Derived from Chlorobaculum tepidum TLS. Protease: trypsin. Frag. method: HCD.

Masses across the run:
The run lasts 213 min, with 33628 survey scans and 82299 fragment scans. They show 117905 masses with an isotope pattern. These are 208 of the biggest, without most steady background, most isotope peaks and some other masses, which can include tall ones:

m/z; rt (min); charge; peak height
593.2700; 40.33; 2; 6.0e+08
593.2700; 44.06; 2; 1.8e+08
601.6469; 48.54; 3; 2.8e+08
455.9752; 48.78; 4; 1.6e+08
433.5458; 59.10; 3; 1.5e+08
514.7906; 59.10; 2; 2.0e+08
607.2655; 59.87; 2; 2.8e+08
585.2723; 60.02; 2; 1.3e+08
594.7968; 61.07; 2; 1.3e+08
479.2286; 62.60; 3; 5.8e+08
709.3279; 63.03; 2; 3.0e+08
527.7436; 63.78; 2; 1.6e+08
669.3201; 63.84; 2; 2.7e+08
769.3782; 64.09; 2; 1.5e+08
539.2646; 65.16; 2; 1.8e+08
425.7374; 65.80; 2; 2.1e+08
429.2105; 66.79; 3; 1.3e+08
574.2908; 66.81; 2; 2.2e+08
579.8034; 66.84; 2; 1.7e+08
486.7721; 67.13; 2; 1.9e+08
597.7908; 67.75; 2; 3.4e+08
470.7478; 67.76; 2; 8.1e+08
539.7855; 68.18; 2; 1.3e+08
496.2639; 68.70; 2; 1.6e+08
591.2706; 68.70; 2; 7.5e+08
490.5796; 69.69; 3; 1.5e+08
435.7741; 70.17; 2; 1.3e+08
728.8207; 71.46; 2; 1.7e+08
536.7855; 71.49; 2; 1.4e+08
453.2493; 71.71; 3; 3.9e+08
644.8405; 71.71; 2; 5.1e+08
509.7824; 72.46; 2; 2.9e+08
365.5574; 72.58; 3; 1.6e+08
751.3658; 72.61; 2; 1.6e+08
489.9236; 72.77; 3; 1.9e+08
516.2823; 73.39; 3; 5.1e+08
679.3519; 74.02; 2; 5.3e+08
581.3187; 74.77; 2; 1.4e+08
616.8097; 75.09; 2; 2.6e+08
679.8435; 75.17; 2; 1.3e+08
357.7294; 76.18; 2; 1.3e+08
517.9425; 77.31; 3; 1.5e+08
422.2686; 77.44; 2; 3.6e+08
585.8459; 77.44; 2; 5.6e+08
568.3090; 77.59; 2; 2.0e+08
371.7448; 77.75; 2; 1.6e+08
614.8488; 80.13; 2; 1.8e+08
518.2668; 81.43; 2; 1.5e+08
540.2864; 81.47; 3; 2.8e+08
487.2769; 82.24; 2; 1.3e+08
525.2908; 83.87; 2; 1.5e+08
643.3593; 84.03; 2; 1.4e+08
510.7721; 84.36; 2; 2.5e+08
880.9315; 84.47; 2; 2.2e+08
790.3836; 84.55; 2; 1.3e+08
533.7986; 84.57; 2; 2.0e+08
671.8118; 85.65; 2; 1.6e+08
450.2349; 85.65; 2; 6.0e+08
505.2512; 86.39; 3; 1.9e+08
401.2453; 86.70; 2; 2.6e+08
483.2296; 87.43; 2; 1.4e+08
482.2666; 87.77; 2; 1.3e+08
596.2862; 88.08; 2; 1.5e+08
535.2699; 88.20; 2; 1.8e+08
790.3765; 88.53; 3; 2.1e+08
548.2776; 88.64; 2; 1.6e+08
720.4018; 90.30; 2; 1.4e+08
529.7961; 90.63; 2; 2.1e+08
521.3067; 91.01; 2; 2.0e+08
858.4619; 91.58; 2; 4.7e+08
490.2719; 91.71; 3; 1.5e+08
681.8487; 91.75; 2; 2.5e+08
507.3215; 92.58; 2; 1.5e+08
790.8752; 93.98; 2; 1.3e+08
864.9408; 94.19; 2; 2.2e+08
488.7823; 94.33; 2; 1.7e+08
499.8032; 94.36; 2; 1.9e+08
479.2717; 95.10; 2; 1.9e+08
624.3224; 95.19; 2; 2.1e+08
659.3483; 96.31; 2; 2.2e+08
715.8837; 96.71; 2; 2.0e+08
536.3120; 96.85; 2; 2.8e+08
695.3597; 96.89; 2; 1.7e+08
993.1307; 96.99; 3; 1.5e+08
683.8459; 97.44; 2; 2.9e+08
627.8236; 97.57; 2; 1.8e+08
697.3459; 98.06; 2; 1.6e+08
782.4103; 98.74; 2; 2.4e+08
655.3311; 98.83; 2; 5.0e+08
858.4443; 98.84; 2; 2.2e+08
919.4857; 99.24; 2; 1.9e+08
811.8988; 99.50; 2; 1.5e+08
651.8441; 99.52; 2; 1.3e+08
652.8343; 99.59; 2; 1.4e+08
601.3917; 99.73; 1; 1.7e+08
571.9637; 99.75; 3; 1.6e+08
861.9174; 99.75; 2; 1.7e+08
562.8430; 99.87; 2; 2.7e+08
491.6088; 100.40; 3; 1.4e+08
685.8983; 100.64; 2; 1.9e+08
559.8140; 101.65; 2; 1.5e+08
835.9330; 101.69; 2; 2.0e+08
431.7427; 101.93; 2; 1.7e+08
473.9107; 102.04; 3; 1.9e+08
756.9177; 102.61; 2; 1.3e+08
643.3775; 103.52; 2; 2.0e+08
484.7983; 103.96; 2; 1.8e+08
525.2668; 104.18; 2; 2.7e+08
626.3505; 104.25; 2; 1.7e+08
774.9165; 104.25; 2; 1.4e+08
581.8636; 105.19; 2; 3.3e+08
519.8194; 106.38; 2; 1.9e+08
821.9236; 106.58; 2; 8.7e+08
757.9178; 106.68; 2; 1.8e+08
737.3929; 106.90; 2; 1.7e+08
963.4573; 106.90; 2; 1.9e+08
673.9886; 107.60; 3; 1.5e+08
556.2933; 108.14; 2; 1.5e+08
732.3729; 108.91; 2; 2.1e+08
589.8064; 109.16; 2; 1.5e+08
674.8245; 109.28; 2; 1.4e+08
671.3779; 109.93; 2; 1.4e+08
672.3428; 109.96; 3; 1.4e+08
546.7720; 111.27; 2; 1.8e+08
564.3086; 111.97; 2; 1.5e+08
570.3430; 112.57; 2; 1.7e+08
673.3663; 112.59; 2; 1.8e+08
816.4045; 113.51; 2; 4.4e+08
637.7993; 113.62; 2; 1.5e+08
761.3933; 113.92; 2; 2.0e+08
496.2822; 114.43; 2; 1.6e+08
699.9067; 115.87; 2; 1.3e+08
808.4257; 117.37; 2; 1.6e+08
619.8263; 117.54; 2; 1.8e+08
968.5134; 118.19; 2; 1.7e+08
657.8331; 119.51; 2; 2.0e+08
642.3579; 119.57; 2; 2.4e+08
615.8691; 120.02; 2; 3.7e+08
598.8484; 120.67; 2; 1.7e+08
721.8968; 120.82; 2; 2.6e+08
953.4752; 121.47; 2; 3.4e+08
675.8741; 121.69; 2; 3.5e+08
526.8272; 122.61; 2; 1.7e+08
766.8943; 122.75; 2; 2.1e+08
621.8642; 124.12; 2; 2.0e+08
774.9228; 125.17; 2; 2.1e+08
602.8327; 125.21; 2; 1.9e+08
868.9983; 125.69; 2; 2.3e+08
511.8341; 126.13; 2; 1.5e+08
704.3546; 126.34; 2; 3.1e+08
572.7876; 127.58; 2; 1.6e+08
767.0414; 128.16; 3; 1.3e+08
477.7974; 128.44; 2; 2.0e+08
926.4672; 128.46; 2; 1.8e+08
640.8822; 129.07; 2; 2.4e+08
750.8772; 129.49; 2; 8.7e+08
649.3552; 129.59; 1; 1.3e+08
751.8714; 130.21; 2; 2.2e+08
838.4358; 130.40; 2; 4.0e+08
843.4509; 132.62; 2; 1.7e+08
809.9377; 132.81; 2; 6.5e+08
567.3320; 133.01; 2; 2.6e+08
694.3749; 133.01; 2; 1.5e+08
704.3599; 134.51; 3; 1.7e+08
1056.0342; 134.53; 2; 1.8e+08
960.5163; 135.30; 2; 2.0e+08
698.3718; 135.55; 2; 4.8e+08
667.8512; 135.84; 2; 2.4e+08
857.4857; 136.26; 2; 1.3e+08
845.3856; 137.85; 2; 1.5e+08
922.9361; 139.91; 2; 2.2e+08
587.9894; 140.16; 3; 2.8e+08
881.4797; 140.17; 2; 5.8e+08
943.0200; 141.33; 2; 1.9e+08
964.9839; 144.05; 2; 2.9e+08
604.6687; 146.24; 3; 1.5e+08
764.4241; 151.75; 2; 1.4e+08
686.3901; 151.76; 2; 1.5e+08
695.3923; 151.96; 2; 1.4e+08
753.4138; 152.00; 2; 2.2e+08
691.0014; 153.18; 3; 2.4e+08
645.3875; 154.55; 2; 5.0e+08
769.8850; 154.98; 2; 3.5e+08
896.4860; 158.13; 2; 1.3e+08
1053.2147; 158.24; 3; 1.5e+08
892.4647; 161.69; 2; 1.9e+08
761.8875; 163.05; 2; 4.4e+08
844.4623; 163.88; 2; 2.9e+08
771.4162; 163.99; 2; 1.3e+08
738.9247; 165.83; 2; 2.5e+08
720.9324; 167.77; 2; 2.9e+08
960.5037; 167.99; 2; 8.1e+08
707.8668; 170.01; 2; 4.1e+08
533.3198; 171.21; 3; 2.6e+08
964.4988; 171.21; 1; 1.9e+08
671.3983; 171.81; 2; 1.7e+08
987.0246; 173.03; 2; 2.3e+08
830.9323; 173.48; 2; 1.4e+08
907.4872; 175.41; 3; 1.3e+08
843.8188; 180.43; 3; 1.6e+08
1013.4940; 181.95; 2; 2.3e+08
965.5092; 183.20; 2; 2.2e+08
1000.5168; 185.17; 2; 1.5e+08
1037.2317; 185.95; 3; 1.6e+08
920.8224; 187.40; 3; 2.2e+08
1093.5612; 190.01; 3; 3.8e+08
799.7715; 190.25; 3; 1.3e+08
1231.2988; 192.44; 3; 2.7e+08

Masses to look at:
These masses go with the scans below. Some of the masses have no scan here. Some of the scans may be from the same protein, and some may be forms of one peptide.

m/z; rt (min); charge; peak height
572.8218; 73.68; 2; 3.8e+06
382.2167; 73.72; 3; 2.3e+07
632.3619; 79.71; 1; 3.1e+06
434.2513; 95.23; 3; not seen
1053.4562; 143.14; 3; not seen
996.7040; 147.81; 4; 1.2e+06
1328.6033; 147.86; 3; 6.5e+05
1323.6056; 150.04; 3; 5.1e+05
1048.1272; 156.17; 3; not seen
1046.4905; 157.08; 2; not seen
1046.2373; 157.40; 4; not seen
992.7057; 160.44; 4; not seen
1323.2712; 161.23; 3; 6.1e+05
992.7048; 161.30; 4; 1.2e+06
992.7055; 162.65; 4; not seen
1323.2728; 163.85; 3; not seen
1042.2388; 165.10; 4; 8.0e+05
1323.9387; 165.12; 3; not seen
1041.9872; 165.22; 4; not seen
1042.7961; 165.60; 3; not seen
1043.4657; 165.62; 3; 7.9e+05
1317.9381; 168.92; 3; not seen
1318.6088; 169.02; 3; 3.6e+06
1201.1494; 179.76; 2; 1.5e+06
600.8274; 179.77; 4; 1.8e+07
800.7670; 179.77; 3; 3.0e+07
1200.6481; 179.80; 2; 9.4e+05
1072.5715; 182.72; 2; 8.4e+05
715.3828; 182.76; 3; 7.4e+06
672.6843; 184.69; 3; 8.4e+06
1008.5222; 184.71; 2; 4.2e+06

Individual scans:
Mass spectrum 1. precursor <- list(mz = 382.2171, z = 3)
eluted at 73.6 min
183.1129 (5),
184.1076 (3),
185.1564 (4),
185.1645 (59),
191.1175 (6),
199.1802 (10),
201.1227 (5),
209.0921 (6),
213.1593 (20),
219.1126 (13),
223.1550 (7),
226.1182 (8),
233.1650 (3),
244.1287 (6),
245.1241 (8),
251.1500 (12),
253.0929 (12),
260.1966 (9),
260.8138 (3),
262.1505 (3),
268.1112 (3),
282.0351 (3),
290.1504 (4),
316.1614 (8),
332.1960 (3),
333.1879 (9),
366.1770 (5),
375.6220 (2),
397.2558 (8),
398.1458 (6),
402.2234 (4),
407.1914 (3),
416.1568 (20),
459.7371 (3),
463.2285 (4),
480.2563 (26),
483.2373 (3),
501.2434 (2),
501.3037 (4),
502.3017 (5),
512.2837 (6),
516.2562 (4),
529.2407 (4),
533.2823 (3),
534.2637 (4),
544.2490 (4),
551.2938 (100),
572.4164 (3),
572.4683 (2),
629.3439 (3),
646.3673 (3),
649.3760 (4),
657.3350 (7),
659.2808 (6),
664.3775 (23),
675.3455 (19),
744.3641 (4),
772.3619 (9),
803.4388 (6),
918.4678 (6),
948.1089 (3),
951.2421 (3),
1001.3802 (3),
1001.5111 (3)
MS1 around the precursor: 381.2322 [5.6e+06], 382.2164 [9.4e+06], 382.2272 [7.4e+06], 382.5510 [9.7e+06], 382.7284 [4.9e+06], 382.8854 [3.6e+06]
Top hit: LLDKYDHLK, 99%
Ions assigned: {"199.18": "a2", "260.20": "y2", "397.26": "y3", "402.22": "y6++", "459.74": "y7++", "512.28": "y4", "657.34": "y5-H2O", "675.35": "y5", "803.44": "y6", "918.47": "y7"}
Likely interfering peptide: VLAFASR, 2+, precursor 382.23. Ions: b2 213.16, y2 262.15, y3 333.19, y4 480.26, b5 502.30, y5 551.29, y6 664.38

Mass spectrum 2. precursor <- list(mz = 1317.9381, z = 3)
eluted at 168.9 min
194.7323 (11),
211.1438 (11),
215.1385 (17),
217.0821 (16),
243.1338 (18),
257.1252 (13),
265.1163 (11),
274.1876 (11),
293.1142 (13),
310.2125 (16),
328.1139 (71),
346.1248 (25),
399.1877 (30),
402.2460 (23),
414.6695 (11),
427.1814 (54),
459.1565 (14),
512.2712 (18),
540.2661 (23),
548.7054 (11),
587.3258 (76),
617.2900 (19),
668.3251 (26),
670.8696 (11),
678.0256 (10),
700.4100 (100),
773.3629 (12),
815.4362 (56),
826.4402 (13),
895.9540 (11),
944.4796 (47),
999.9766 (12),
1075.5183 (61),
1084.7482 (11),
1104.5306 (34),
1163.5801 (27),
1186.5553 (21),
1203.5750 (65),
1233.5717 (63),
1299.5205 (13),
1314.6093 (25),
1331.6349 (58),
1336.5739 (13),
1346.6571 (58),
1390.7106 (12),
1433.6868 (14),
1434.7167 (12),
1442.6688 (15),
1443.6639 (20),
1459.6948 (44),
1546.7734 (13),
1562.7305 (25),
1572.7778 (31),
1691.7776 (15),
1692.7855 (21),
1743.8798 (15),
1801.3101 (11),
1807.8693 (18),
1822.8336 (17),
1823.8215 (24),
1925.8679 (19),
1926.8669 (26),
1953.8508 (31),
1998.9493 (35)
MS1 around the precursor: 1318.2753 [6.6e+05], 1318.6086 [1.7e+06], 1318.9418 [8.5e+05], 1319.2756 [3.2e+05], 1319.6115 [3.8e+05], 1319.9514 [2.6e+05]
Top hit: ELIAENRYDEISEEMMPDDVLQQQMEDLGQQVR, 98%
Ions assigned: {"215.14": "a2", "217.08": "int. SE", "243.13": "b2", "257.13": "int. QQ", "274.19": "y2", "328.11": "int. PDD", "346.12": "int. SEE", "402.25": "y3", "427.18": "int. PDDV", "459.16": "int. MPDD", "540.27": "int. PDDVL", "587.33": "y5", "617.29": "b10++", "668.33": "int. PDDVLQ", "700.41": "y6", "773.36": "b13-NH3++", "815.44": "y7", "826.44": "b7", "944.48": "y8", "999.98": "y17++", "1075.52": "y9", "1104.53": "b9", "1186.56": "y10-NH3", "1203.58": "y10", "1233.57": "b10", "1314.61": "y11-NH3", "1331.63": "y11", "1346.66": "b11", "1433.69": "b12", "1442.67": "y12-NH3", "1443.66": "y12-NH3 isotope", "1459.69": "y12", "1562.73": "b13", "1572.78": "y13", "1691.78": "b14", "1692.79": "b14 isotope", "1925.87": "a16", "1926.87": "a16 isotope", "1953.85": "b16", "1998.95": "y17"}

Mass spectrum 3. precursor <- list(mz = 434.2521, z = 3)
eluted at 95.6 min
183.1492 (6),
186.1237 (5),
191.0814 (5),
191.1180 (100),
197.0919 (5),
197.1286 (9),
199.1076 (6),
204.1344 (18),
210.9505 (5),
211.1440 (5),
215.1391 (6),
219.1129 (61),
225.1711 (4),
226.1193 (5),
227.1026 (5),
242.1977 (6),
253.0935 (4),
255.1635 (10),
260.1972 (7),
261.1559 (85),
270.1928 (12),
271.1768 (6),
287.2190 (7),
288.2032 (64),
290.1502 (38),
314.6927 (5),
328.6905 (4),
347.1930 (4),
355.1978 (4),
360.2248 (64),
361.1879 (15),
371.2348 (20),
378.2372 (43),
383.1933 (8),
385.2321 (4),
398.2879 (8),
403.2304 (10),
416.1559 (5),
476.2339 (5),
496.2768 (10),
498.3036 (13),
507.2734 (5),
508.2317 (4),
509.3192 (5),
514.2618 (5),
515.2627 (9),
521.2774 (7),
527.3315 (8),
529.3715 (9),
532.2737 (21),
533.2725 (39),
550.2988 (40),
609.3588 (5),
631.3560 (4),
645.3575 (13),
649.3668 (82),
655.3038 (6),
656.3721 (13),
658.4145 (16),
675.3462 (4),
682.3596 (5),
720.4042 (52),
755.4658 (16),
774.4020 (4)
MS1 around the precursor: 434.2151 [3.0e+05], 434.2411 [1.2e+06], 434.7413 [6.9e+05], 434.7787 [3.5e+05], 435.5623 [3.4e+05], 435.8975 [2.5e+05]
Top hit: RLLDKYDHLK, 85%
Ions assigned: {"242.20": "a2", "260.20": "y2", "270.19": "b2", "498.30": "b4", "507.27": "y8-H2O++", "521.28": "b8++", "675.35": "y5"}
Likely interfering peptide: RLKEELEDLR, 3+, precursor 434.25. Ions: y2 288.20, b3 398.29, y3 403.23, b4 527.33, y4 532.27, y5 645.36, b5 656.37, y6 774.40

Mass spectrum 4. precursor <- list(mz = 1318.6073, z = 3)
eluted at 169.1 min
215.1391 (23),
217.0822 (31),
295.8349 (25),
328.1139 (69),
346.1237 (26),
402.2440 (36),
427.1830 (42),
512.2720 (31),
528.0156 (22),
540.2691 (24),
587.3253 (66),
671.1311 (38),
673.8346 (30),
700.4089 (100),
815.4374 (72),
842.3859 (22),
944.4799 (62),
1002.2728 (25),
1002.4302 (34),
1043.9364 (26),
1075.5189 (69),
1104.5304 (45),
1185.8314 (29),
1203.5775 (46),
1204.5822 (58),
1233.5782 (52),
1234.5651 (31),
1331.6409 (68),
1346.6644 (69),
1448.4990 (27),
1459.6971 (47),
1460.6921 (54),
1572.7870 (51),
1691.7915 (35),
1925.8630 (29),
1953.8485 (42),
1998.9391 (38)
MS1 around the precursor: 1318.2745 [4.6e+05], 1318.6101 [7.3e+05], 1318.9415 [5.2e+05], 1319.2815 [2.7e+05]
Top hit: ELIAENRYDEISEEMMPDDVLQQQMEDLGQQVR picked at isotope +2, 90%
Ions assigned: {"215.14": "a2", "217.08": "int. SE", "328.11": "int. PDD", "346.12": "int. SEE", "402.24": "y3", "427.18": "int. PDDV", "540.27": "int. PDDVL", "587.33": "y5", "673.83": "b11++", "700.41": "y6", "815.44": "y7", "944.48": "y8", "1075.52": "y9", "1104.53": "b9", "1203.58": "y10", "1204.58": "y10 isotope", "1233.58": "b10", "1331.64": "y11", "1346.66": "b11", "1459.70": "y12", "1460.69": "y12 isotope", "1572.79": "y13", "1691.79": "b14", "1925.86": "a16", "1953.85": "b16", "1998.94": "y17"}

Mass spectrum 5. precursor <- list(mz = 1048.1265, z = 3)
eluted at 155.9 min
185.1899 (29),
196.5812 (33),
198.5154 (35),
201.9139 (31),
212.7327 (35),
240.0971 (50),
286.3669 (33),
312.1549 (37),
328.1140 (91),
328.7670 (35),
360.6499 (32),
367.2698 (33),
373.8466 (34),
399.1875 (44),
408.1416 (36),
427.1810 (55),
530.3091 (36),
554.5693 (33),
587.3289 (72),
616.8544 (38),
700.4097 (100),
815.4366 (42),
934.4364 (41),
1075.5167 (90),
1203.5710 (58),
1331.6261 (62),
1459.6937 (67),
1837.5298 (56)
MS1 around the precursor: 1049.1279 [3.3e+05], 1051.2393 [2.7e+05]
Top hit: YDEISEEMM[+15.9949]PDDVLQQQMEDLGQQVR, 45%; alternatively YDEISEEM[+15.9949]MPDDVLQQQMEDLGQQVR, 40%
The peaks do not settle the modification site.
Ions assigned (best match): {"328.11": "int. PDD", "408.14": "b3", "427.18": "int. PDDV", "530.31": "y4", "587.33": "y5", "700.41": "y6", "815.44": "y7", "1075.52": "y9", "1203.57": "y10", "1331.63": "y11", "1459.69": "y12"}

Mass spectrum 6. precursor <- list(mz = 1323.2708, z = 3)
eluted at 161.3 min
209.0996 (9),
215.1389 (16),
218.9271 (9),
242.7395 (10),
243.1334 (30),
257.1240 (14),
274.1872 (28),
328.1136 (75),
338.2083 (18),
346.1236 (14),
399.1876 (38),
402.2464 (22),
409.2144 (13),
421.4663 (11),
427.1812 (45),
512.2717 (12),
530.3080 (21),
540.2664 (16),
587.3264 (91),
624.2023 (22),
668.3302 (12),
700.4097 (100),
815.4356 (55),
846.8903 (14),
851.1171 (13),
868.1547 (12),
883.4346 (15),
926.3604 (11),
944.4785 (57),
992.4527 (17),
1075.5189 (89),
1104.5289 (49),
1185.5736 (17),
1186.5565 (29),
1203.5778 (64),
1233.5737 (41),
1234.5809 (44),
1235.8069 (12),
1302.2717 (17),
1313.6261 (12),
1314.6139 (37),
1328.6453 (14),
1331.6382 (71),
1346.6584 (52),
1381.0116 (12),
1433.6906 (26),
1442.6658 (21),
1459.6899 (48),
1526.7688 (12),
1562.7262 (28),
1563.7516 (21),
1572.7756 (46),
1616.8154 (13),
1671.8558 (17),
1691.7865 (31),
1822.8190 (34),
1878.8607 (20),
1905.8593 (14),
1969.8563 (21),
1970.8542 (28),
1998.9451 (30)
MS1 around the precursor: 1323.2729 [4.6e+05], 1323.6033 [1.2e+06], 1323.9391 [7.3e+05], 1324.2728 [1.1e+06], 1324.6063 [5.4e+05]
Against scan 2, the neutral mass is about 16.00 Da heavier. Shared peaks include that scan's y7, y8, y9, y10, y11, y12, y13 and y17. Shifted by that mass: that scan's b16 to 1969.86.
Top hit: ELIAENRYDEISEEMM[+15.9949]PDDVLQQQMEDLGQQVR, 85%; alternatively ELIAENRYDEISEEM[+15.9949]MPDDVLQQQMEDLGQQVR, 10%
The peaks do not settle the modification site.
Ions assigned (best match): {"215.14": "a2", "243.13": "b2", "257.12": "int. QQ", "274.19": "y2", "328.11": "int. PDD", "338.21": "b3-H2O", "346.12": "int. SEE", "402.25": "y3", "427.18": "int. PDDV", "530.31": "y4", "540.27": "int. PDDVL", "587.33": "y5", "700.41": "y6", "815.44": "y7", "944.48": "y8", "1075.52": "y9", "1104.53": "b9", "1185.57": "y10-H2O", "1186.56": "y10-NH3", "1203.58": "y10", "1233.57": "b10", "1234.58": "b10 isotope", "1313.63": "y11-H2O", "1314.61": "y11-NH3", "1328.65": "b11-H2O", "1331.64": "y11", "1346.66": "b11", "1433.69": "b12", "1442.67": "y12-NH3", "1459.69": "y12", "1562.73": "b13", "1572.78": "y13", "1671.86": "y14", "1691.79": "b14", "1822.82": "b15", "1905.86": "b16-CH4SO", "1969.86": "b16", "1970.85": "b16 isotope", "1998.95": "y17"}

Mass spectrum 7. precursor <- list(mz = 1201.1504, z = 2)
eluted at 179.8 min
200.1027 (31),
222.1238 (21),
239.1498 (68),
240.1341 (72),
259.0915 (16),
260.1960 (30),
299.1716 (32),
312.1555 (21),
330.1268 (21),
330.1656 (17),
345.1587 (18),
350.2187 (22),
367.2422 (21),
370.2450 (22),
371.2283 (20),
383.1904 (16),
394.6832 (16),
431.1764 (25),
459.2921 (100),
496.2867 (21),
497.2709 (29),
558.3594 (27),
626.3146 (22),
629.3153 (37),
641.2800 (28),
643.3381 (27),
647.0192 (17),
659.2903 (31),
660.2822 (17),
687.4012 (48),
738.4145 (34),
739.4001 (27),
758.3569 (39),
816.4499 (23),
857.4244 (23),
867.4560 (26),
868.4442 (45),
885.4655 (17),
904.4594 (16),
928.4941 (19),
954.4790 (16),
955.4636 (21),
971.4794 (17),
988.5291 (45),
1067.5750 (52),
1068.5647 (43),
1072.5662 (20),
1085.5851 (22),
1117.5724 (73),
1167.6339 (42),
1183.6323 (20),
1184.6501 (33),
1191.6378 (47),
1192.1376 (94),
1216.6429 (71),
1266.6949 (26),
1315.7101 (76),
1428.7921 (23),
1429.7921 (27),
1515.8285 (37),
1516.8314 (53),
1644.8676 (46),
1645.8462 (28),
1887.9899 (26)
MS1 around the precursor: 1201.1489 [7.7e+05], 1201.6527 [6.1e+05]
Top hit: QKKEELESIVVETAEEVAQLK picked at isotope +1, 99%
Ions assigned: {"200.10": "int. AQ", "239.15": "b2-H2O", "240.13": "b2-NH3", "259.09": "int. EE", "260.20": "y2", "299.17": "int. VAQ", "312.16": "int. LES-H2O", "330.13": "int. AEE", "330.17": "int. LES", "367.24": "b3-H2O", "370.25": "y3-H2O", "371.23": "y3-NH3", "431.18": "int. ETAE", "459.29": "y4", "496.29": "b4-H2O", "497.27": "b4-NH3", "558.36": "y5", "626.31": "b5-NH3", "643.34": "b5", "687.40": "y6", "738.41": "b6-H2O", "739.40": "b6-NH3", "816.45": "y7", "867.46": "b7-H2O", "868.44": "b7-NH3", "885.47": "b7", "954.48": "b8-H2O", "955.46": "b8-NH3", "988.53": "y9", "1067.58": "b9-H2O", "1068.56": "b9-NH3", "1072.57": "y19++", "1085.59": "b9", "1117.57": "y10", "1167.63": "b10-NH3", "1184.65": "b10", "1191.64": "prec-H2O++", "1192.14": "prec-NH3++", "1216.64": "y11", "1266.69": "b11-NH3", "1315.71": "y12", "1428.79": "y13", "1429.79": "y13 isotope", "1515.83": "y14", "1516.83": "y14 isotope", "1644.87": "y15"}

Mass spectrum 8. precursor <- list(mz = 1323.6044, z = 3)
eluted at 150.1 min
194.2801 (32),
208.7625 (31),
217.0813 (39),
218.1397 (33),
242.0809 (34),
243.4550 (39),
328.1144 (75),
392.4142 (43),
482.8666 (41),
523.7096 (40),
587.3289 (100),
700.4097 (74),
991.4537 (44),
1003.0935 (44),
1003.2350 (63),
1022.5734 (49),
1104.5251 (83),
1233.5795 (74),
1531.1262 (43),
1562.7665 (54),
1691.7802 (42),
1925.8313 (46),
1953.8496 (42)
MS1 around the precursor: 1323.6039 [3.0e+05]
Top hit: ELIAENRYDEISEEMMPDDVLQQQM[+15.9949]EDLGQQVR picked at isotope +1, 45%; alternatively ELIAENRYDEISEEMM[+15.9949]PDDVLQQQMEDLGQQVR picked at isotope +1, 5%
The peaks do not settle the modification site.
Ions assigned (best match): {"328.11": "int. PDD", "587.33": "y5", "700.41": "y6", "1104.53": "b9", "1233.58": "b10", "1691.78": "b14", "1953.85": "b16"}

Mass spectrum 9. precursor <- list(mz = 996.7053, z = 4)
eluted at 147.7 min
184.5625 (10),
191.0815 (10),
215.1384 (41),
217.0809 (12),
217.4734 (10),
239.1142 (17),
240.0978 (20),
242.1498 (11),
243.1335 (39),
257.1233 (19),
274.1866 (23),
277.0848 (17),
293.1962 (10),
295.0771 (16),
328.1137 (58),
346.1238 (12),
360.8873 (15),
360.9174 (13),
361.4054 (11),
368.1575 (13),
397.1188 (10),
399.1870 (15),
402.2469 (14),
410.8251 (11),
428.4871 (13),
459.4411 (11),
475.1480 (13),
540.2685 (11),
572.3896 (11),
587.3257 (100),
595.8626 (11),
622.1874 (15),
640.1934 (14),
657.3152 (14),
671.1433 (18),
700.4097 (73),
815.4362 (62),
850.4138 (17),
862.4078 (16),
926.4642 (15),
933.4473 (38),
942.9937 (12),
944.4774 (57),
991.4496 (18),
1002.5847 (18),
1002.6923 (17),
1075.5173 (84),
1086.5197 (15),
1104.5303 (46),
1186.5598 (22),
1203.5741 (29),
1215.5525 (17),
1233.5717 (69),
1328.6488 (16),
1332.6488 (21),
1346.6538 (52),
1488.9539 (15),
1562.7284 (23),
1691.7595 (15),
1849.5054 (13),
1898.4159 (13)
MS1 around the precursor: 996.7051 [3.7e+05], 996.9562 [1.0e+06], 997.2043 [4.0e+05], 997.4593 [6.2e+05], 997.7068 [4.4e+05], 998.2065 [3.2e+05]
Relative to scan 6, the neutral mass is about 16.00 Da heavier. Recurring here: scan 6's y2, y3, y5, y6, y7, y8, y9 and y10.
Top hit: ELIAENRYDEISEEM[+15.9949]M[+15.9949]PDDVLQQQMEDLGQQVR, 90%
Ions assigned: {"215.14": "a2", "217.08": "int. SE", "242.15": "int. LQ", "243.13": "b2", "257.12": "int. QQ", "274.19": "y2", "277.08": "int. EM[+15.9949]", "295.08": "int. M[+15.9949]M[+15.9949]", "328.11": "int. PDD", "346.12": "int. SEE", "402.25": "y3", "475.15": "int. M[+15.9949]PDD", "540.27": "int. PDDVL", "587.33": "y5", "657.32": "y11-H2O++", "700.41": "y6", "815.44": "y7", "926.46": "y8-H2O", "944.48": "y8", "1075.52": "y9", "1086.52": "b9-H2O", "1104.53": "b9", "1186.56": "y10-NH3", "1203.57": "y10", "1215.55": "b10-H2O", "1233.57": "b10", "1328.65": "b11-H2O", "1346.65": "b11", "1562.73": "b13", "1691.76": "b14"}

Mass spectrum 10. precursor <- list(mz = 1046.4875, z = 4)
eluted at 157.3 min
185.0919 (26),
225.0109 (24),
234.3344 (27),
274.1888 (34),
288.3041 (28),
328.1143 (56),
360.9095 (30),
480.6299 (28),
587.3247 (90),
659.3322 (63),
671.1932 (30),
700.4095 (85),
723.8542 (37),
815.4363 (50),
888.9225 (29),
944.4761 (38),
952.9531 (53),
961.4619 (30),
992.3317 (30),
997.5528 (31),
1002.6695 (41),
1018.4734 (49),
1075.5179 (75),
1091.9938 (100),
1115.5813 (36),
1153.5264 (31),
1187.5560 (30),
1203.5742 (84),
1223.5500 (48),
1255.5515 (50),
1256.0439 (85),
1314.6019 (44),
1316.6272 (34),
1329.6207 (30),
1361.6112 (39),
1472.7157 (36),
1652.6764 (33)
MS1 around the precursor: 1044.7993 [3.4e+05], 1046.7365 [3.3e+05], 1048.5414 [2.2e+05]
Top hit: GRELIAENRYDEISEEMM[+15.9949]PDDVLQQQMEDLGQQVR picked at isotope +2, 85%
Ions assigned: {"274.19": "y2", "328.11": "int. PDD", "587.32": "y5", "659.33": "b11++", "700.41": "y6", "723.85": "b12++", "815.44": "y7", "944.48": "y8", "952.95": "b16++", "1018.47": "b17++", "1075.52": "y9", "1091.99": "b18++", "1203.57": "y10", "1255.55": "b21++", "1256.04": "b21++ isotope", "1314.60": "y11-NH3", "1361.61": "b23++"}

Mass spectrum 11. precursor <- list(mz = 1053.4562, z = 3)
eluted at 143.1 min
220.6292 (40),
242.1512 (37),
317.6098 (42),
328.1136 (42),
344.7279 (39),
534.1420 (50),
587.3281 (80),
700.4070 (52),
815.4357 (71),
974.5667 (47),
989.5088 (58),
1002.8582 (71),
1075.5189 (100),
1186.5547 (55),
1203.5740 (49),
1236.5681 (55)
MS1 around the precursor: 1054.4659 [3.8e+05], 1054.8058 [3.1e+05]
Against scan 6, the neutral mass is about 809.44 Da lighter. Recurring here: that scan's y5, y6, y7, y9 and y10.
Top hit: YDEISEEM[+15.9949]M[+15.9949]PDDVLQQQMEDLGQQVR, 60%
Ions assigned: {"242.15": "int. LQ", "328.11": "int. PDD", "587.33": "y5", "700.41": "y6", "815.44": "y7", "1075.52": "y9", "1186.55": "y10-NH3", "1203.57": "y10"}

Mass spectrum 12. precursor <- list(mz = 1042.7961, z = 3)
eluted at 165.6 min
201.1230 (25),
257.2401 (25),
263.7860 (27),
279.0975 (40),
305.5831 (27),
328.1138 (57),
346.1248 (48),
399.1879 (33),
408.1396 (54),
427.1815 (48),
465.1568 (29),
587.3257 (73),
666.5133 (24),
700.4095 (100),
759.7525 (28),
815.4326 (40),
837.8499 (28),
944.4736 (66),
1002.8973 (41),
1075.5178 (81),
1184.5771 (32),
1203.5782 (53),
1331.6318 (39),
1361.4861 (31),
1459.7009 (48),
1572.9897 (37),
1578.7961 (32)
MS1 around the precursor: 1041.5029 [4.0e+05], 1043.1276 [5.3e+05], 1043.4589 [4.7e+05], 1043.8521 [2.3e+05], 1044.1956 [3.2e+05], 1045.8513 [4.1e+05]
Against scan 2, the neutral mass is about 825.43 Da lighter. The peaks in common include scan 2's y5, y6, y7, y8, y9, y10, y11 and y12. Moved by the same mass: that scan's b9 to 279.10 (b2 here), b10 to 408.14 (b3 here).
Top hit: YDEISEEMMPDDVLQQQMEDLGQQVR, 90%
Ions assigned: {"201.12": "int. IS", "279.10": "b2", "328.11": "int. PDD", "346.12": "int. SEE", "408.14": "b3", "427.18": "int. PDDV", "587.33": "y5", "700.41": "y6", "815.43": "y7", "944.47": "y8", "1075.52": "y9", "1203.58": "y10", "1331.63": "y11", "1459.70": "y12"}

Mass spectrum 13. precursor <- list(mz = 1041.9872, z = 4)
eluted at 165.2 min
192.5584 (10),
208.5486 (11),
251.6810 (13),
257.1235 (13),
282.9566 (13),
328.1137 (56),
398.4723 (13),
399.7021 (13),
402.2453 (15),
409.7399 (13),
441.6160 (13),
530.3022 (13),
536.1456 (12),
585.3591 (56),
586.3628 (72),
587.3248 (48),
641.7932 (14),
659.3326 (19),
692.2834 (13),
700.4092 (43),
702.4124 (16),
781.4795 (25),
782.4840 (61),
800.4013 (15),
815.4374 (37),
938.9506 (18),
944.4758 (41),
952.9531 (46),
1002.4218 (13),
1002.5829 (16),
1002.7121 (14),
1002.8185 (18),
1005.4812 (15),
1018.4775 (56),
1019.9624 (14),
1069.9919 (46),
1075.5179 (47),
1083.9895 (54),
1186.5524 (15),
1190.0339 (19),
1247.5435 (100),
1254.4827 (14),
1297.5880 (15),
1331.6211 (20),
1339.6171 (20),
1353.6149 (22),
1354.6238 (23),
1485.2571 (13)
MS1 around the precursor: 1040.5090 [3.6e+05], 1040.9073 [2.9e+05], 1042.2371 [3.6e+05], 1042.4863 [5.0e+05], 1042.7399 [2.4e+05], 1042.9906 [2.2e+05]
Relative to scan 2, the neutral mass is about 213.13 Da heavier. Shared peaks include scan 2's y3, y5, y6, y7, y8, y9 and y11.
Top hit: GRELIAENRYDEISEEMMPDDVLQQQMEDLGQQVR, 90%
Ions assigned: {"257.12": "int. QQ", "328.11": "int. PDD", "399.70": "y7-NH3++", "402.25": "y3", "530.30": "y4", "587.32": "y5", "659.33": "b11++", "700.41": "y6", "815.44": "y7", "944.48": "y8", "952.95": "b16++", "1018.48": "b17++", "1075.52": "y9", "1083.99": "b18++", "1186.55": "y10-NH3", "1190.03": "b20++", "1247.54": "b21++", "1331.62": "y11", "1353.61": "b23++"}

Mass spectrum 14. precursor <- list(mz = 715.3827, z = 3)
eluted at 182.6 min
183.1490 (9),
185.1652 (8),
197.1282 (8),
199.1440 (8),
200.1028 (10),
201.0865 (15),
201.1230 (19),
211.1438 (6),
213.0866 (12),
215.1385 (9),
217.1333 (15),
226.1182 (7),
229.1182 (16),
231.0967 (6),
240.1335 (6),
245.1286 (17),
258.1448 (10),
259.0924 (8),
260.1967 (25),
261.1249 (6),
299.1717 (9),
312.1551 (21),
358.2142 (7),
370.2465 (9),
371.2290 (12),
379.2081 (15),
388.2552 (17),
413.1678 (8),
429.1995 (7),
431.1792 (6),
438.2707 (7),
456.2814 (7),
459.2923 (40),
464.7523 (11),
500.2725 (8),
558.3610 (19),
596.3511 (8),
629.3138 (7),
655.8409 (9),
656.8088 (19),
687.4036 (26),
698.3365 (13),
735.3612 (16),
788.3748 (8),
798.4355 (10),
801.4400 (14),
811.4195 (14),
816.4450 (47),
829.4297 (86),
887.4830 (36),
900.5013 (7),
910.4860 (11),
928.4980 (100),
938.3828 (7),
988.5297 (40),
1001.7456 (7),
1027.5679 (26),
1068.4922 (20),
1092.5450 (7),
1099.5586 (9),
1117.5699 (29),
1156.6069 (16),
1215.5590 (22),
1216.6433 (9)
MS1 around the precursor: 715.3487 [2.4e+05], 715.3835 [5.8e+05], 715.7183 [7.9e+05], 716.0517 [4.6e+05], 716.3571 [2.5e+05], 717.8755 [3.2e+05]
Top hit: KEELESIVVETAEEVAQLK, 99%
Ions assigned: {"199.14": "int. VV", "200.10": "int. AQ", "201.09": "int. AE", "201.12": "int. SI", "213.09": "int. ET-H2O", "229.12": "int. VE", "231.10": "int. ET", "240.13": "b2-H2O", "258.14": "b2", "259.09": "int. EE", "260.20": "y2", "299.17": "int. VAQ", "370.25": "y3-H2O", "371.23": "y3-NH3", "388.26": "y3", "429.20": "int. AEEV", "431.18": "int. ETAE", "459.29": "y4", "464.75": "b8++", "500.27": "b4", "558.36": "y5", "629.31": "b5", "655.84": "b12-H2O++", "687.40": "y6", "698.34": "b6-H2O", "798.44": "y7-H2O", "801.44": "a7", "811.42": "b7-H2O", "816.45": "y7", "829.43": "b7", "887.48": "y8", "900.50": "a8", "910.49": "b8-H2O", "928.50": "b8", "988.53": "y9", "1027.57": "b9", "1099.56": "y10-H2O", "1117.57": "y10", "1156.61": "b10", "1216.64": "y11"}

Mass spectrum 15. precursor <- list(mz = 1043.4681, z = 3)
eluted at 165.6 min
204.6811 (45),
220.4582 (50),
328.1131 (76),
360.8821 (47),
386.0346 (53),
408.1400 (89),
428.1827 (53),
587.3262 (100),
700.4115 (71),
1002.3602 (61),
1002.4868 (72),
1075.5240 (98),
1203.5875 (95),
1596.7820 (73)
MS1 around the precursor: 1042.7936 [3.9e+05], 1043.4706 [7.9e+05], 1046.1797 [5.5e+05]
Top hit: YDEISEEMMPDDVLQQQMEDLGQQVR picked at isotope +2, 60%
Ions assigned: {"328.11": "int. PDD", "408.14": "b3", "587.33": "y5", "700.41": "y6", "1075.52": "y9", "1203.59": "y10"}

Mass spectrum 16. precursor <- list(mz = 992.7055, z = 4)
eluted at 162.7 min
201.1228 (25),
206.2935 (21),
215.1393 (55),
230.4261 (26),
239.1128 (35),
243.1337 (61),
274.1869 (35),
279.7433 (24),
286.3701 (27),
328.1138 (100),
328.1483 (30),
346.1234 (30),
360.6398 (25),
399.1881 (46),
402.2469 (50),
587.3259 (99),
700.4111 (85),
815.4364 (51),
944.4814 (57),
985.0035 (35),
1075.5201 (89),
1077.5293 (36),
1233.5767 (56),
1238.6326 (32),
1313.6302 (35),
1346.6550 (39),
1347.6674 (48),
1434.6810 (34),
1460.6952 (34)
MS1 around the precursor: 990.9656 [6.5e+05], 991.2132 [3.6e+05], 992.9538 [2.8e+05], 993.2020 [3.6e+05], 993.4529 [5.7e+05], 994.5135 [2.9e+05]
Top hit: ELIAENRYDEISEEMM[+15.9949]PDDVLQQQMEDLGQQVR, 45%; alternatively ELIAENRYDEISEEM[+15.9949]MPDDVLQQQMEDLGQQVR, 45%
The peaks do not settle the modification site.
Ions assigned (best match): {"201.12": "int. IS", "215.14": "a2", "243.13": "b2", "274.19": "y2", "328.11": "int. PDD", "346.12": "int. SEE", "402.25": "y3", "587.33": "y5", "700.41": "y6", "815.44": "y7", "944.48": "y8", "1075.52": "y9", "1233.58": "b10", "1313.63": "y11-H2O", "1346.66": "b11", "1347.67": "b11 isotope"}

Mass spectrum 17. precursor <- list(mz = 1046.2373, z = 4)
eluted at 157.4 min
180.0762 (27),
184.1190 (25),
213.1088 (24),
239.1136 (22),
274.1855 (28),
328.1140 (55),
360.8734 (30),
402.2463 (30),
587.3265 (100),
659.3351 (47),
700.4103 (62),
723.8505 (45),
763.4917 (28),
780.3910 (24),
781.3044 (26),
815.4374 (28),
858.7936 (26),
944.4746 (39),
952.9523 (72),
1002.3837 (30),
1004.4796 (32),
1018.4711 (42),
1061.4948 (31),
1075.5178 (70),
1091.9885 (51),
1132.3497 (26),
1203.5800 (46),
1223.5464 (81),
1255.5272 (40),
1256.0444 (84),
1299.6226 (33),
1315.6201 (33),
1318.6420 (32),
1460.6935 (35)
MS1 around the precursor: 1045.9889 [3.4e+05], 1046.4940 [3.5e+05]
Top hit: GRELIAENRYDEISEEMM[+15.9949]PDDVLQQQMEDLGQQVR picked at isotope +1, 85%
Ions assigned: {"274.19": "y2", "328.11": "int. PDD", "402.25": "y3", "587.33": "y5", "659.34": "b11++", "700.41": "y6", "723.85": "b12++", "780.39": "b13++", "815.44": "y7", "944.47": "y8", "952.95": "b16++", "1018.47": "b17++", "1075.52": "y9", "1091.99": "b18++", "1203.58": "y10", "1255.53": "b21++", "1299.62": "b11-H2O"}

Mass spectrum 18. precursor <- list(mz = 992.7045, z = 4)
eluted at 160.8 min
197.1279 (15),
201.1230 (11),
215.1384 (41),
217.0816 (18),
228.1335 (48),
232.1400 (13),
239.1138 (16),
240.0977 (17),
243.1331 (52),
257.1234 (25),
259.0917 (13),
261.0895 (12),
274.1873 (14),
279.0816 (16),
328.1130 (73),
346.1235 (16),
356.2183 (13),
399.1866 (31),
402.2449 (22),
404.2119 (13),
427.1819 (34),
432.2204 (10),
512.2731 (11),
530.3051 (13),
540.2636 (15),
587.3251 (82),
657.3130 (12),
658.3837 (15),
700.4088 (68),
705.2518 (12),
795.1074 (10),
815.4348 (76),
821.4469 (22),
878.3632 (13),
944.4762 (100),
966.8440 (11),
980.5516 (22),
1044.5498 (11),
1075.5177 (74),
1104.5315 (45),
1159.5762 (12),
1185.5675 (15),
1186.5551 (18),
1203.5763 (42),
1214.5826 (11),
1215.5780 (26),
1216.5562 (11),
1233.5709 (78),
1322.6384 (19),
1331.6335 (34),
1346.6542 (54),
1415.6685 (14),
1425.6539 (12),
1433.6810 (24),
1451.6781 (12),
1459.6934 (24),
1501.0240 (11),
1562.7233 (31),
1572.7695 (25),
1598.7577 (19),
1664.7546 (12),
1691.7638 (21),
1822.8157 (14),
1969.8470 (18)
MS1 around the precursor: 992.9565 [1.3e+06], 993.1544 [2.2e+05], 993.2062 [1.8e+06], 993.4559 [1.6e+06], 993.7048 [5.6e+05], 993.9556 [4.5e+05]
The same neutral mass as scan 6, at another charge. Recurring here: that scan's y6, y7, y8, y9, y10, y11, y12 and y13.
Top hit: ELIAENRYDEISEEMM[+15.9949]PDDVLQQQMEDLGQQVR, 80%; alternatively ELIAENRYDEISEEM[+15.9949]MPDDVLQQQMEDLGQQVR, 20%
The peaks do not settle the modification site.
Ions assigned (best match): {"201.12": "int. IS", "215.14": "a2", "217.08": "int. SE", "228.13": "int. QV", "243.13": "b2", "257.12": "int. QQ", "259.09": "int. EE", "261.09": "int. EM", "274.19": "y2", "279.08": "int. MM[+15.9949]", "328.11": "int. PDD", "346.12": "int. SEE", "356.22": "b3", "402.24": "y3", "427.18": "int. PDDV", "530.31": "y4", "540.26": "int. PDDVL", "587.33": "y5", "657.31": "y11-H2O++", "700.41": "y6", "815.43": "y7", "944.48": "y8", "1075.52": "y9", "1104.53": "b9", "1185.57": "y10-H2O", "1186.56": "y10-NH3", "1203.58": "y10", "1216.56": "b10-NH3", "1233.57": "b10", "1331.63": "y11", "1346.65": "b11", "1415.67": "b12-H2O", "1433.68": "b12", "1459.69": "y12", "1562.72": "b13", "1572.77": "y13", "1691.76": "b14", "1822.82": "b15", "1969.85": "b16"}

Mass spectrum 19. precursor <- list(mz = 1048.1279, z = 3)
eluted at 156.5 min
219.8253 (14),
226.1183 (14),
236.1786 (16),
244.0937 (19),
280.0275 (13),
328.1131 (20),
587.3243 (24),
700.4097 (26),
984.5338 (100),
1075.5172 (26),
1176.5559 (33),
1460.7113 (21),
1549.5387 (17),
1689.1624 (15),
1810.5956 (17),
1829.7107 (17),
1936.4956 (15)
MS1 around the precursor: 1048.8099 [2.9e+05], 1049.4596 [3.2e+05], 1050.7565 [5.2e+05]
Top hit: YDEISEEM[+15.9949]MPDDVLQQQMEDLGQQVR, 30%; alternatively YDEISEEMM[+15.9949]PDDVLQQQMEDLGQQVR, 30%
The peaks do not settle the modification site.
Ions assigned (best match): {"587.32": "y5", "700.41": "y6", "1075.52": "y9"}

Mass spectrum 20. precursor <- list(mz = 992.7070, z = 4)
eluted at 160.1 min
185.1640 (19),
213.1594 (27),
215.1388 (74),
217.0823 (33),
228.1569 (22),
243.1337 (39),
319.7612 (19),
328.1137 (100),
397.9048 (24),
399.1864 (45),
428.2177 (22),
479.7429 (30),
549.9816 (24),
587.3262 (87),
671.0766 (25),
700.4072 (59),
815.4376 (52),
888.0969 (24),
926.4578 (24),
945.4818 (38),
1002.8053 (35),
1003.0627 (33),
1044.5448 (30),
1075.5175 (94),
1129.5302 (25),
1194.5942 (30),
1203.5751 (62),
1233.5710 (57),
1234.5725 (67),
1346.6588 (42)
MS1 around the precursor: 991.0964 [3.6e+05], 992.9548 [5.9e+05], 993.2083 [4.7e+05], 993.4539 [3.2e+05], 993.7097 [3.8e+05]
Top hit: ELIAENRYDEISEEMM[+15.9949]PDDVLQQQMEDLGQQVR, 45%; alternatively ELIAENRYDEISEEM[+15.9949]MPDDVLQQQMEDLGQQVR, 45%
The peaks do not settle the modification site.
Ions assigned (best match): {"185.16": "int. VL-CO", "213.16": "int. VL", "215.14": "a2", "217.08": "int. SE", "243.13": "b2", "328.11": "int. PDD", "587.33": "y5", "700.41": "y6", "815.44": "y7", "926.46": "y8-H2O", "1075.52": "y9", "1203.58": "y10", "1233.57": "b10", "1234.57": "b10 isotope", "1346.66": "b11"}

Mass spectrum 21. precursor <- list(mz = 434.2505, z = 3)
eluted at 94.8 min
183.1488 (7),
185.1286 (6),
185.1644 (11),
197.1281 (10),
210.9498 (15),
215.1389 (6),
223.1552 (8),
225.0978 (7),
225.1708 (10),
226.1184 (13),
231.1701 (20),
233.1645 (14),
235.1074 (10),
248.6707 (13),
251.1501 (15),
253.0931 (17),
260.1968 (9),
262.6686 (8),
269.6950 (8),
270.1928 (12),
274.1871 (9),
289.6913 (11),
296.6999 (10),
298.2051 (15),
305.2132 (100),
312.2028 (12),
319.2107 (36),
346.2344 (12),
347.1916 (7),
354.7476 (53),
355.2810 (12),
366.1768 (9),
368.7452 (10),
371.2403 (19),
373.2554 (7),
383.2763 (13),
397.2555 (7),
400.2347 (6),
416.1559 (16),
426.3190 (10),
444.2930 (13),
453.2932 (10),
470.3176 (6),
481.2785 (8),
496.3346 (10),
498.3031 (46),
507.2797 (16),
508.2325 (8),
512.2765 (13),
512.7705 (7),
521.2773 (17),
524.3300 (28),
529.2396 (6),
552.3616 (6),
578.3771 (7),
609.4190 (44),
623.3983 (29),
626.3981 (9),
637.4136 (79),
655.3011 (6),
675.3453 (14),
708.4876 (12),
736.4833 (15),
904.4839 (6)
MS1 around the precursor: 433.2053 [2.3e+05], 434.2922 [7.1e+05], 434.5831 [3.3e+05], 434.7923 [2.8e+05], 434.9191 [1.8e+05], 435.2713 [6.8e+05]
Same precursor as scan 3. Shared peaks include that scan's b2, b4, b8++, y2 and y5.
Top hit: RLLDKYDHLK, 99%
Ions assigned: {"260.20": "y2", "270.19": "b2", "355.28": "a3", "383.28": "b3", "397.26": "y3", "481.28": "b4-NH3", "498.30": "b4", "521.28": "b8++", "626.40": "b5", "675.35": "y5", "904.48": "b7"}

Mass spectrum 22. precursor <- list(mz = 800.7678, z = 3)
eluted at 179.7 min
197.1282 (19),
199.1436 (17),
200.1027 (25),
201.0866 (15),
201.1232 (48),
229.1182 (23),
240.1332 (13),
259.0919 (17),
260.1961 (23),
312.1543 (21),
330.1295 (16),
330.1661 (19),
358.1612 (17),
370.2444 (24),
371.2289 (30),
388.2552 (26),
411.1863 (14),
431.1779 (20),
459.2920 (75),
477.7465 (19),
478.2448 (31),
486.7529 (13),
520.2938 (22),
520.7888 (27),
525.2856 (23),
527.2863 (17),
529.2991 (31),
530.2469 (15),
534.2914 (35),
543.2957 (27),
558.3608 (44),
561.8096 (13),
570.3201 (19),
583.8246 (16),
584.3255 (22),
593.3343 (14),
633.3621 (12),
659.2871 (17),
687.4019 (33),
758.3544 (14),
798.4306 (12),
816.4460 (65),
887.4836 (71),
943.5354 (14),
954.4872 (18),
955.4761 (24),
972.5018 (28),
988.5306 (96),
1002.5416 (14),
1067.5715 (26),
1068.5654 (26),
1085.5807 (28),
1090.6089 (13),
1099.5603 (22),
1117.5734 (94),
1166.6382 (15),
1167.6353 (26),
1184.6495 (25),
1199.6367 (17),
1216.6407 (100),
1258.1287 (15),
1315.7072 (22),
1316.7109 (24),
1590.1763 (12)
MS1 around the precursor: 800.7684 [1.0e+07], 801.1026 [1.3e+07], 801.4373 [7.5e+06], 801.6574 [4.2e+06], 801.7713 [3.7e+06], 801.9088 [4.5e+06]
Against scan 14, this peptide measures about 256.16 Da heavier. The peaks in common include scan 14's y4, y5, y6, y7, y8, y9, y10 and y11. Shifted by that mass: that scan's b7 to 1085.58 (b9 here), b8 to 1184.65 (b10 here).
Top hit: QKKEELESIVVETAEEVAQLK, 99%
Ions assigned: {"199.14": "int. VV", "200.10": "int. AQ", "201.09": "int. AE", "201.12": "int. SI", "229.12": "int. VE", "240.13": "b2-NH3", "259.09": "int. EE", "260.20": "y2", "312.15": "int. LES-H2O", "330.13": "int. AEE", "330.17": "int. LES", "358.16": "int. EEV", "370.24": "y3-H2O", "371.23": "y3-NH3", "388.26": "y3", "431.18": "int. ETAE", "459.29": "y4", "477.75": "b8-H2O++", "478.24": "b8-NH3++", "486.75": "b8++", "534.29": "b9-H2O++", "543.30": "b9++", "558.36": "y5", "583.82": "b10-H2O++", "584.33": "b10-H2O++ isotope", "633.36": "b11-H2O++", "687.40": "y6", "798.43": "y7-H2O", "816.45": "y7", "887.48": "y8", "954.49": "b8-H2O", "955.48": "b8-NH3", "972.50": "b8", "988.53": "y9", "1067.57": "b9-H2O", "1068.57": "b9-NH3", "1085.58": "b9", "1099.56": "y10-H2O", "1117.57": "y10", "1166.64": "b10-H2O", "1167.64": "b10-NH3", "1184.65": "b10", "1216.64": "y11", "1315.71": "y12", "1316.71": "y12 isotope"}

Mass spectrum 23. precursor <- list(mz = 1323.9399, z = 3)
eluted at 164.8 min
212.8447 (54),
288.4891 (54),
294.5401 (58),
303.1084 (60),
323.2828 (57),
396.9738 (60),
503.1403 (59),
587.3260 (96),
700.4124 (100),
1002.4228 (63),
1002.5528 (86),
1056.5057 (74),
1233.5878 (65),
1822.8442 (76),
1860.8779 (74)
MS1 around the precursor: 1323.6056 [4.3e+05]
Top hit: ELIAENRYDEISEEMMPDDVLQQQM[+15.9949]EDLGQQVR picked at isotope +2, 35%; alternatively ELIAENRYDEISEEMM[+15.9949]PDDVLQQQMEDLGQQVR picked at isotope +2, 15%; alternatively ELIAENRYDEISEEM[+15.9949]MPDDVLQQQMEDLGQQVR picked at isotope +2, 10%
The peaks do not settle the modification site.
Ions assigned (best match): {"587.33": "y5", "700.41": "y6", "1233.59": "b10", "1822.84": "b15"}

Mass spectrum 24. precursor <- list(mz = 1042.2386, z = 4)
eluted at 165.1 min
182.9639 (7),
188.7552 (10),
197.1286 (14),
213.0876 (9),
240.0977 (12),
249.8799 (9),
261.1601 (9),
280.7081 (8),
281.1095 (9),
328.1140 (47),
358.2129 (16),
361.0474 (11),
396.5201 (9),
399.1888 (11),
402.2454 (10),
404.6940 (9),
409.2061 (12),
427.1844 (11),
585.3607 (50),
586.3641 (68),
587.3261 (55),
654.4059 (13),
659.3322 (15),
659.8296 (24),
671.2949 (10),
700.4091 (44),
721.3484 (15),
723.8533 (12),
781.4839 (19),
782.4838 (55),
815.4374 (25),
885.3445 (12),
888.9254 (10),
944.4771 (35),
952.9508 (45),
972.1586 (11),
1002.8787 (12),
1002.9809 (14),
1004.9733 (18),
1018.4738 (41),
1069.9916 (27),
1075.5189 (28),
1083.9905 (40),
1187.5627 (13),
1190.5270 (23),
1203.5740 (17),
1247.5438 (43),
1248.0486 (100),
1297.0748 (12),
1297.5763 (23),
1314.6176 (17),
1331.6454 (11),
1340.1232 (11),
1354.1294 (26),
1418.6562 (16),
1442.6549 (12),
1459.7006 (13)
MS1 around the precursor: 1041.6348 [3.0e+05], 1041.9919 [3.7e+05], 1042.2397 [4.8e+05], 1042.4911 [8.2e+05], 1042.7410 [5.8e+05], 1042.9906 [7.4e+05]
Top hit: GRELIAENRYDEISEEMMPDDVLQQQMEDLGQQVR picked at isotope +1, 90%
Ions assigned: {"328.11": "int. PDD", "402.25": "y3", "427.18": "int. PDDV", "587.33": "y5", "659.33": "b11++", "659.83": "b11++ isotope", "700.41": "y6", "721.35": "y12-H2O++", "723.85": "b12++", "815.44": "y7", "944.48": "y8", "952.95": "b16++", "1018.47": "b17++", "1075.52": "y9", "1083.99": "b18++", "1203.57": "y10", "1247.54": "b21++", "1248.05": "b21++ isotope", "1297.07": "b22++", "1297.58": "b22++ isotope", "1314.62": "y11-NH3", "1331.65": "y11", "1442.65": "y12-NH3", "1459.70": "y12"}

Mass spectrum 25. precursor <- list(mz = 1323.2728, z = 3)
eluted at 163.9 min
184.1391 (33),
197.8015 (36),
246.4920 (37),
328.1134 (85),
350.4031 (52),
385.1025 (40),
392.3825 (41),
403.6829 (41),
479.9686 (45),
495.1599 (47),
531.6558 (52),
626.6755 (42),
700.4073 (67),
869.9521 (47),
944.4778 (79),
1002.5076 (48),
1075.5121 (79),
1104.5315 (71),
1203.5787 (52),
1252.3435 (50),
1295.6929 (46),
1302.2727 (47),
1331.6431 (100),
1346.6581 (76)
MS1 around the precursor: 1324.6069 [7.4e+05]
Top hit: ELIAENRYDEISEEMM[+15.9949]PDDVLQQQMEDLGQQVR, 30%; alternatively ELIAENRYDEISEEM[+15.9949]MPDDVLQQQMEDLGQQVR, 25%
The peaks do not settle the modification site.
Ions assigned (best match): {"328.11": "int. PDD", "700.41": "y6", "944.48": "y8", "1075.51": "y9", "1104.53": "b9", "1203.58": "y10", "1331.64": "y11", "1346.66": "b11"}

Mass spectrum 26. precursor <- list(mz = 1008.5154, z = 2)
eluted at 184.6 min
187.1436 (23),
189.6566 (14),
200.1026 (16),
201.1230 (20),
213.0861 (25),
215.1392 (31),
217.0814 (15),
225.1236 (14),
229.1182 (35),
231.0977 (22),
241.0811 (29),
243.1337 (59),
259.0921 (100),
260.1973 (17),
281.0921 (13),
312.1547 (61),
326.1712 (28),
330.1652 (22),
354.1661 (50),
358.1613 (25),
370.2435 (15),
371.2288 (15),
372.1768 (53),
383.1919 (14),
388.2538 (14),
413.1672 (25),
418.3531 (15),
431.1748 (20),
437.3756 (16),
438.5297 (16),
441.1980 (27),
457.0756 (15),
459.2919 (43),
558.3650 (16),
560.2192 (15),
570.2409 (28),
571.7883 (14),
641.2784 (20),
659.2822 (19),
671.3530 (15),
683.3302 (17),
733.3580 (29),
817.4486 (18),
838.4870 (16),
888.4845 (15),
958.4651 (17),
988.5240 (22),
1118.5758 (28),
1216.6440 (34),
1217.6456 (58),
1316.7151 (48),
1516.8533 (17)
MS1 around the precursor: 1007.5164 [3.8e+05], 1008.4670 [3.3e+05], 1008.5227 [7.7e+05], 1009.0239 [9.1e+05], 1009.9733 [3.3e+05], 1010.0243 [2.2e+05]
Against scan 14, this peptide measures about 128.11 Da lighter. Recurring here: that scan's y2, y3, y4, y5, y9 and y11.
Top hit: EELESIVVETAEEVAQLK, 90%
Ions assigned: {"231.10": "a2", "241.08": "b2-H2O", "259.09": "b2", "260.20": "y2", "312.15": "int. LES-H2O", "330.17": "int. LES", "354.17": "b3-H2O", "358.16": "int. EEV", "370.24": "y3-H2O", "371.23": "y3-NH3", "372.18": "b3", "388.25": "y3", "431.17": "int. ETAE", "459.29": "y4", "558.37": "y5", "570.24": "b5-H2O", "683.33": "b6-H2O", "988.52": "y9", "1216.64": "y11"}

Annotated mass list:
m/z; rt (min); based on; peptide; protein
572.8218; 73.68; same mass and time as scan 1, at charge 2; LLDKYDHLK; C4-type zinc ribbon domain-containing protein (Q8KCN8)
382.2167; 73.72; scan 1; LLDKYDHLK; C4-type zinc ribbon domain-containing protein (Q8KCN8)
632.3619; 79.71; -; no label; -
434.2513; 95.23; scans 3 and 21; RLLDKYDHLK; C4-type zinc ribbon domain-containing protein (Q8KCN8)
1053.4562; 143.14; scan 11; YDEISEEM[+15.9949]M[+15.9949]PDDVLQQQMEDLGQQVR (uncertain); C4-type zinc ribbon domain-containing protein (Q8KCN8), if the peptide is right
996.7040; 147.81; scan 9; ELIAENRYDEISEEM[+15.9949]M[+15.9949]PDDVLQQQMEDLGQQVR; C4-type zinc ribbon domain-containing protein (Q8KCN8)
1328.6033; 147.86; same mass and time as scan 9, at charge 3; ELIAENRYDEISEEM[+15.9949]M[+15.9949]PDDVLQQQMEDLGQQVR; C4-type zinc ribbon domain-containing protein (Q8KCN8)
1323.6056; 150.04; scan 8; ELIAENRYDEISEEMMPDDVLQQQM[+15.9949]EDLGQQVR picked at isotope +1 (only a guess); C4-type zinc ribbon domain-containing protein (Q8KCN8), if the peptide is right
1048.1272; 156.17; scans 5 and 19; YDEISEEMM[+15.9949]PDDVLQQQMEDLGQQVR (site uncertain); C4-type zinc ribbon domain-containing protein (Q8KCN8)
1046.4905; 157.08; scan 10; GRELIAENRYDEISEEMM[+15.9949]PDDVLQQQMEDLGQQVR picked at isotope +2; C4-type zinc ribbon domain-containing protein (Q8KCN8)
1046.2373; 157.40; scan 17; GRELIAENRYDEISEEMM[+15.9949]PDDVLQQQMEDLGQQVR picked at isotope +1; C4-type zinc ribbon domain-containing protein (Q8KCN8)
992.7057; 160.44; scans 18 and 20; ELIAENRYDEISEEMM[+15.9949]PDDVLQQQMEDLGQQVR (site uncertain); C4-type zinc ribbon domain-containing protein (Q8KCN8)
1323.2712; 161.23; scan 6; ELIAENRYDEISEEMM[+15.9949]PDDVLQQQMEDLGQQVR (site uncertain); C4-type zinc ribbon domain-containing protein (Q8KCN8)
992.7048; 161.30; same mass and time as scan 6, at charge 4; ELIAENRYDEISEEMM[+15.9949]PDDVLQQQMEDLGQQVR (site uncertain); C4-type zinc ribbon domain-containing protein (Q8KCN8)
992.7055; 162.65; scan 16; ELIAENRYDEISEEMM[+15.9949]PDDVLQQQMEDLGQQVR (site uncertain); C4-type zinc ribbon domain-containing protein (Q8KCN8)
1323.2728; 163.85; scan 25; ELIAENRYDEISEEMM[+15.9949]PDDVLQQQMEDLGQQVR (only a guess); C4-type zinc ribbon domain-containing protein (Q8KCN8), if the peptide is right
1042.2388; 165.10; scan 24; GRELIAENRYDEISEEMMPDDVLQQQMEDLGQQVR picked at isotope +1; C4-type zinc ribbon domain-containing protein (Q8KCN8)
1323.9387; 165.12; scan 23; ELIAENRYDEISEEMMPDDVLQQQM[+15.9949]EDLGQQVR picked at isotope +2 (only a guess); C4-type zinc ribbon domain-containing protein (Q8KCN8), if the peptide is right
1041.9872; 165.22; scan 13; GRELIAENRYDEISEEMMPDDVLQQQMEDLGQQVR; C4-type zinc ribbon domain-containing protein (Q8KCN8)
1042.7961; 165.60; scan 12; YDEISEEMMPDDVLQQQMEDLGQQVR; C4-type zinc ribbon domain-containing protein (Q8KCN8)
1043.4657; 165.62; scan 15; YDEISEEMMPDDVLQQQMEDLGQQVR picked at isotope +2 (uncertain); C4-type zinc ribbon domain-containing protein (Q8KCN8), if the peptide is right
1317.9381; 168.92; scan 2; ELIAENRYDEISEEMMPDDVLQQQMEDLGQQVR; C4-type zinc ribbon domain-containing protein (Q8KCN8)
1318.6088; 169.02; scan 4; ELIAENRYDEISEEMMPDDVLQQQMEDLGQQVR picked at isotope +2; C4-type zinc ribbon domain-containing protein (Q8KCN8)
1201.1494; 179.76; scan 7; QKKEELESIVVETAEEVAQLK picked at isotope +1; C4-type zinc ribbon domain-containing protein (Q8KCN8)
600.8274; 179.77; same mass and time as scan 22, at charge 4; QKKEELESIVVETAEEVAQLK; C4-type zinc ribbon domain-containing protein (Q8KCN8)
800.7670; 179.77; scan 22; QKKEELESIVVETAEEVAQLK; C4-type zinc ribbon domain-containing protein (Q8KCN8)
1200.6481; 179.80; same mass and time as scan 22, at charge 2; QKKEELESIVVETAEEVAQLK; C4-type zinc ribbon domain-containing protein (Q8KCN8)
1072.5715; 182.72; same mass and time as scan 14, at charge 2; KEELESIVVETAEEVAQLK; C4-type zinc ribbon domain-containing protein (Q8KCN8)
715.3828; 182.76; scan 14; KEELESIVVETAEEVAQLK; C4-type zinc ribbon domain-containing protein (Q8KCN8)
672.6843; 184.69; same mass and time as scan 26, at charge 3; EELESIVVETAEEVAQLK; C4-type zinc ribbon domain-containing protein (Q8KCN8)
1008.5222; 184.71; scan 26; EELESIVVETAEEVAQLK; C4-type zinc ribbon domain-containing protein (Q8KCN8)

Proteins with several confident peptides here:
- Scans 1, 2, 3, 4, 5, 6, 7, 9, 10, 12, 13, 14, 16, 17, 18, 20, 21, 22, 24 and 26: 8 peptides of C4-type zinc ribbon domain-containing protein (CT1375, Q8KCN8). These scans cover residues 112-167 and 183-192 of its 253 residues. Scans 8, 11, 15, 19, 23 and 25 may belong here too.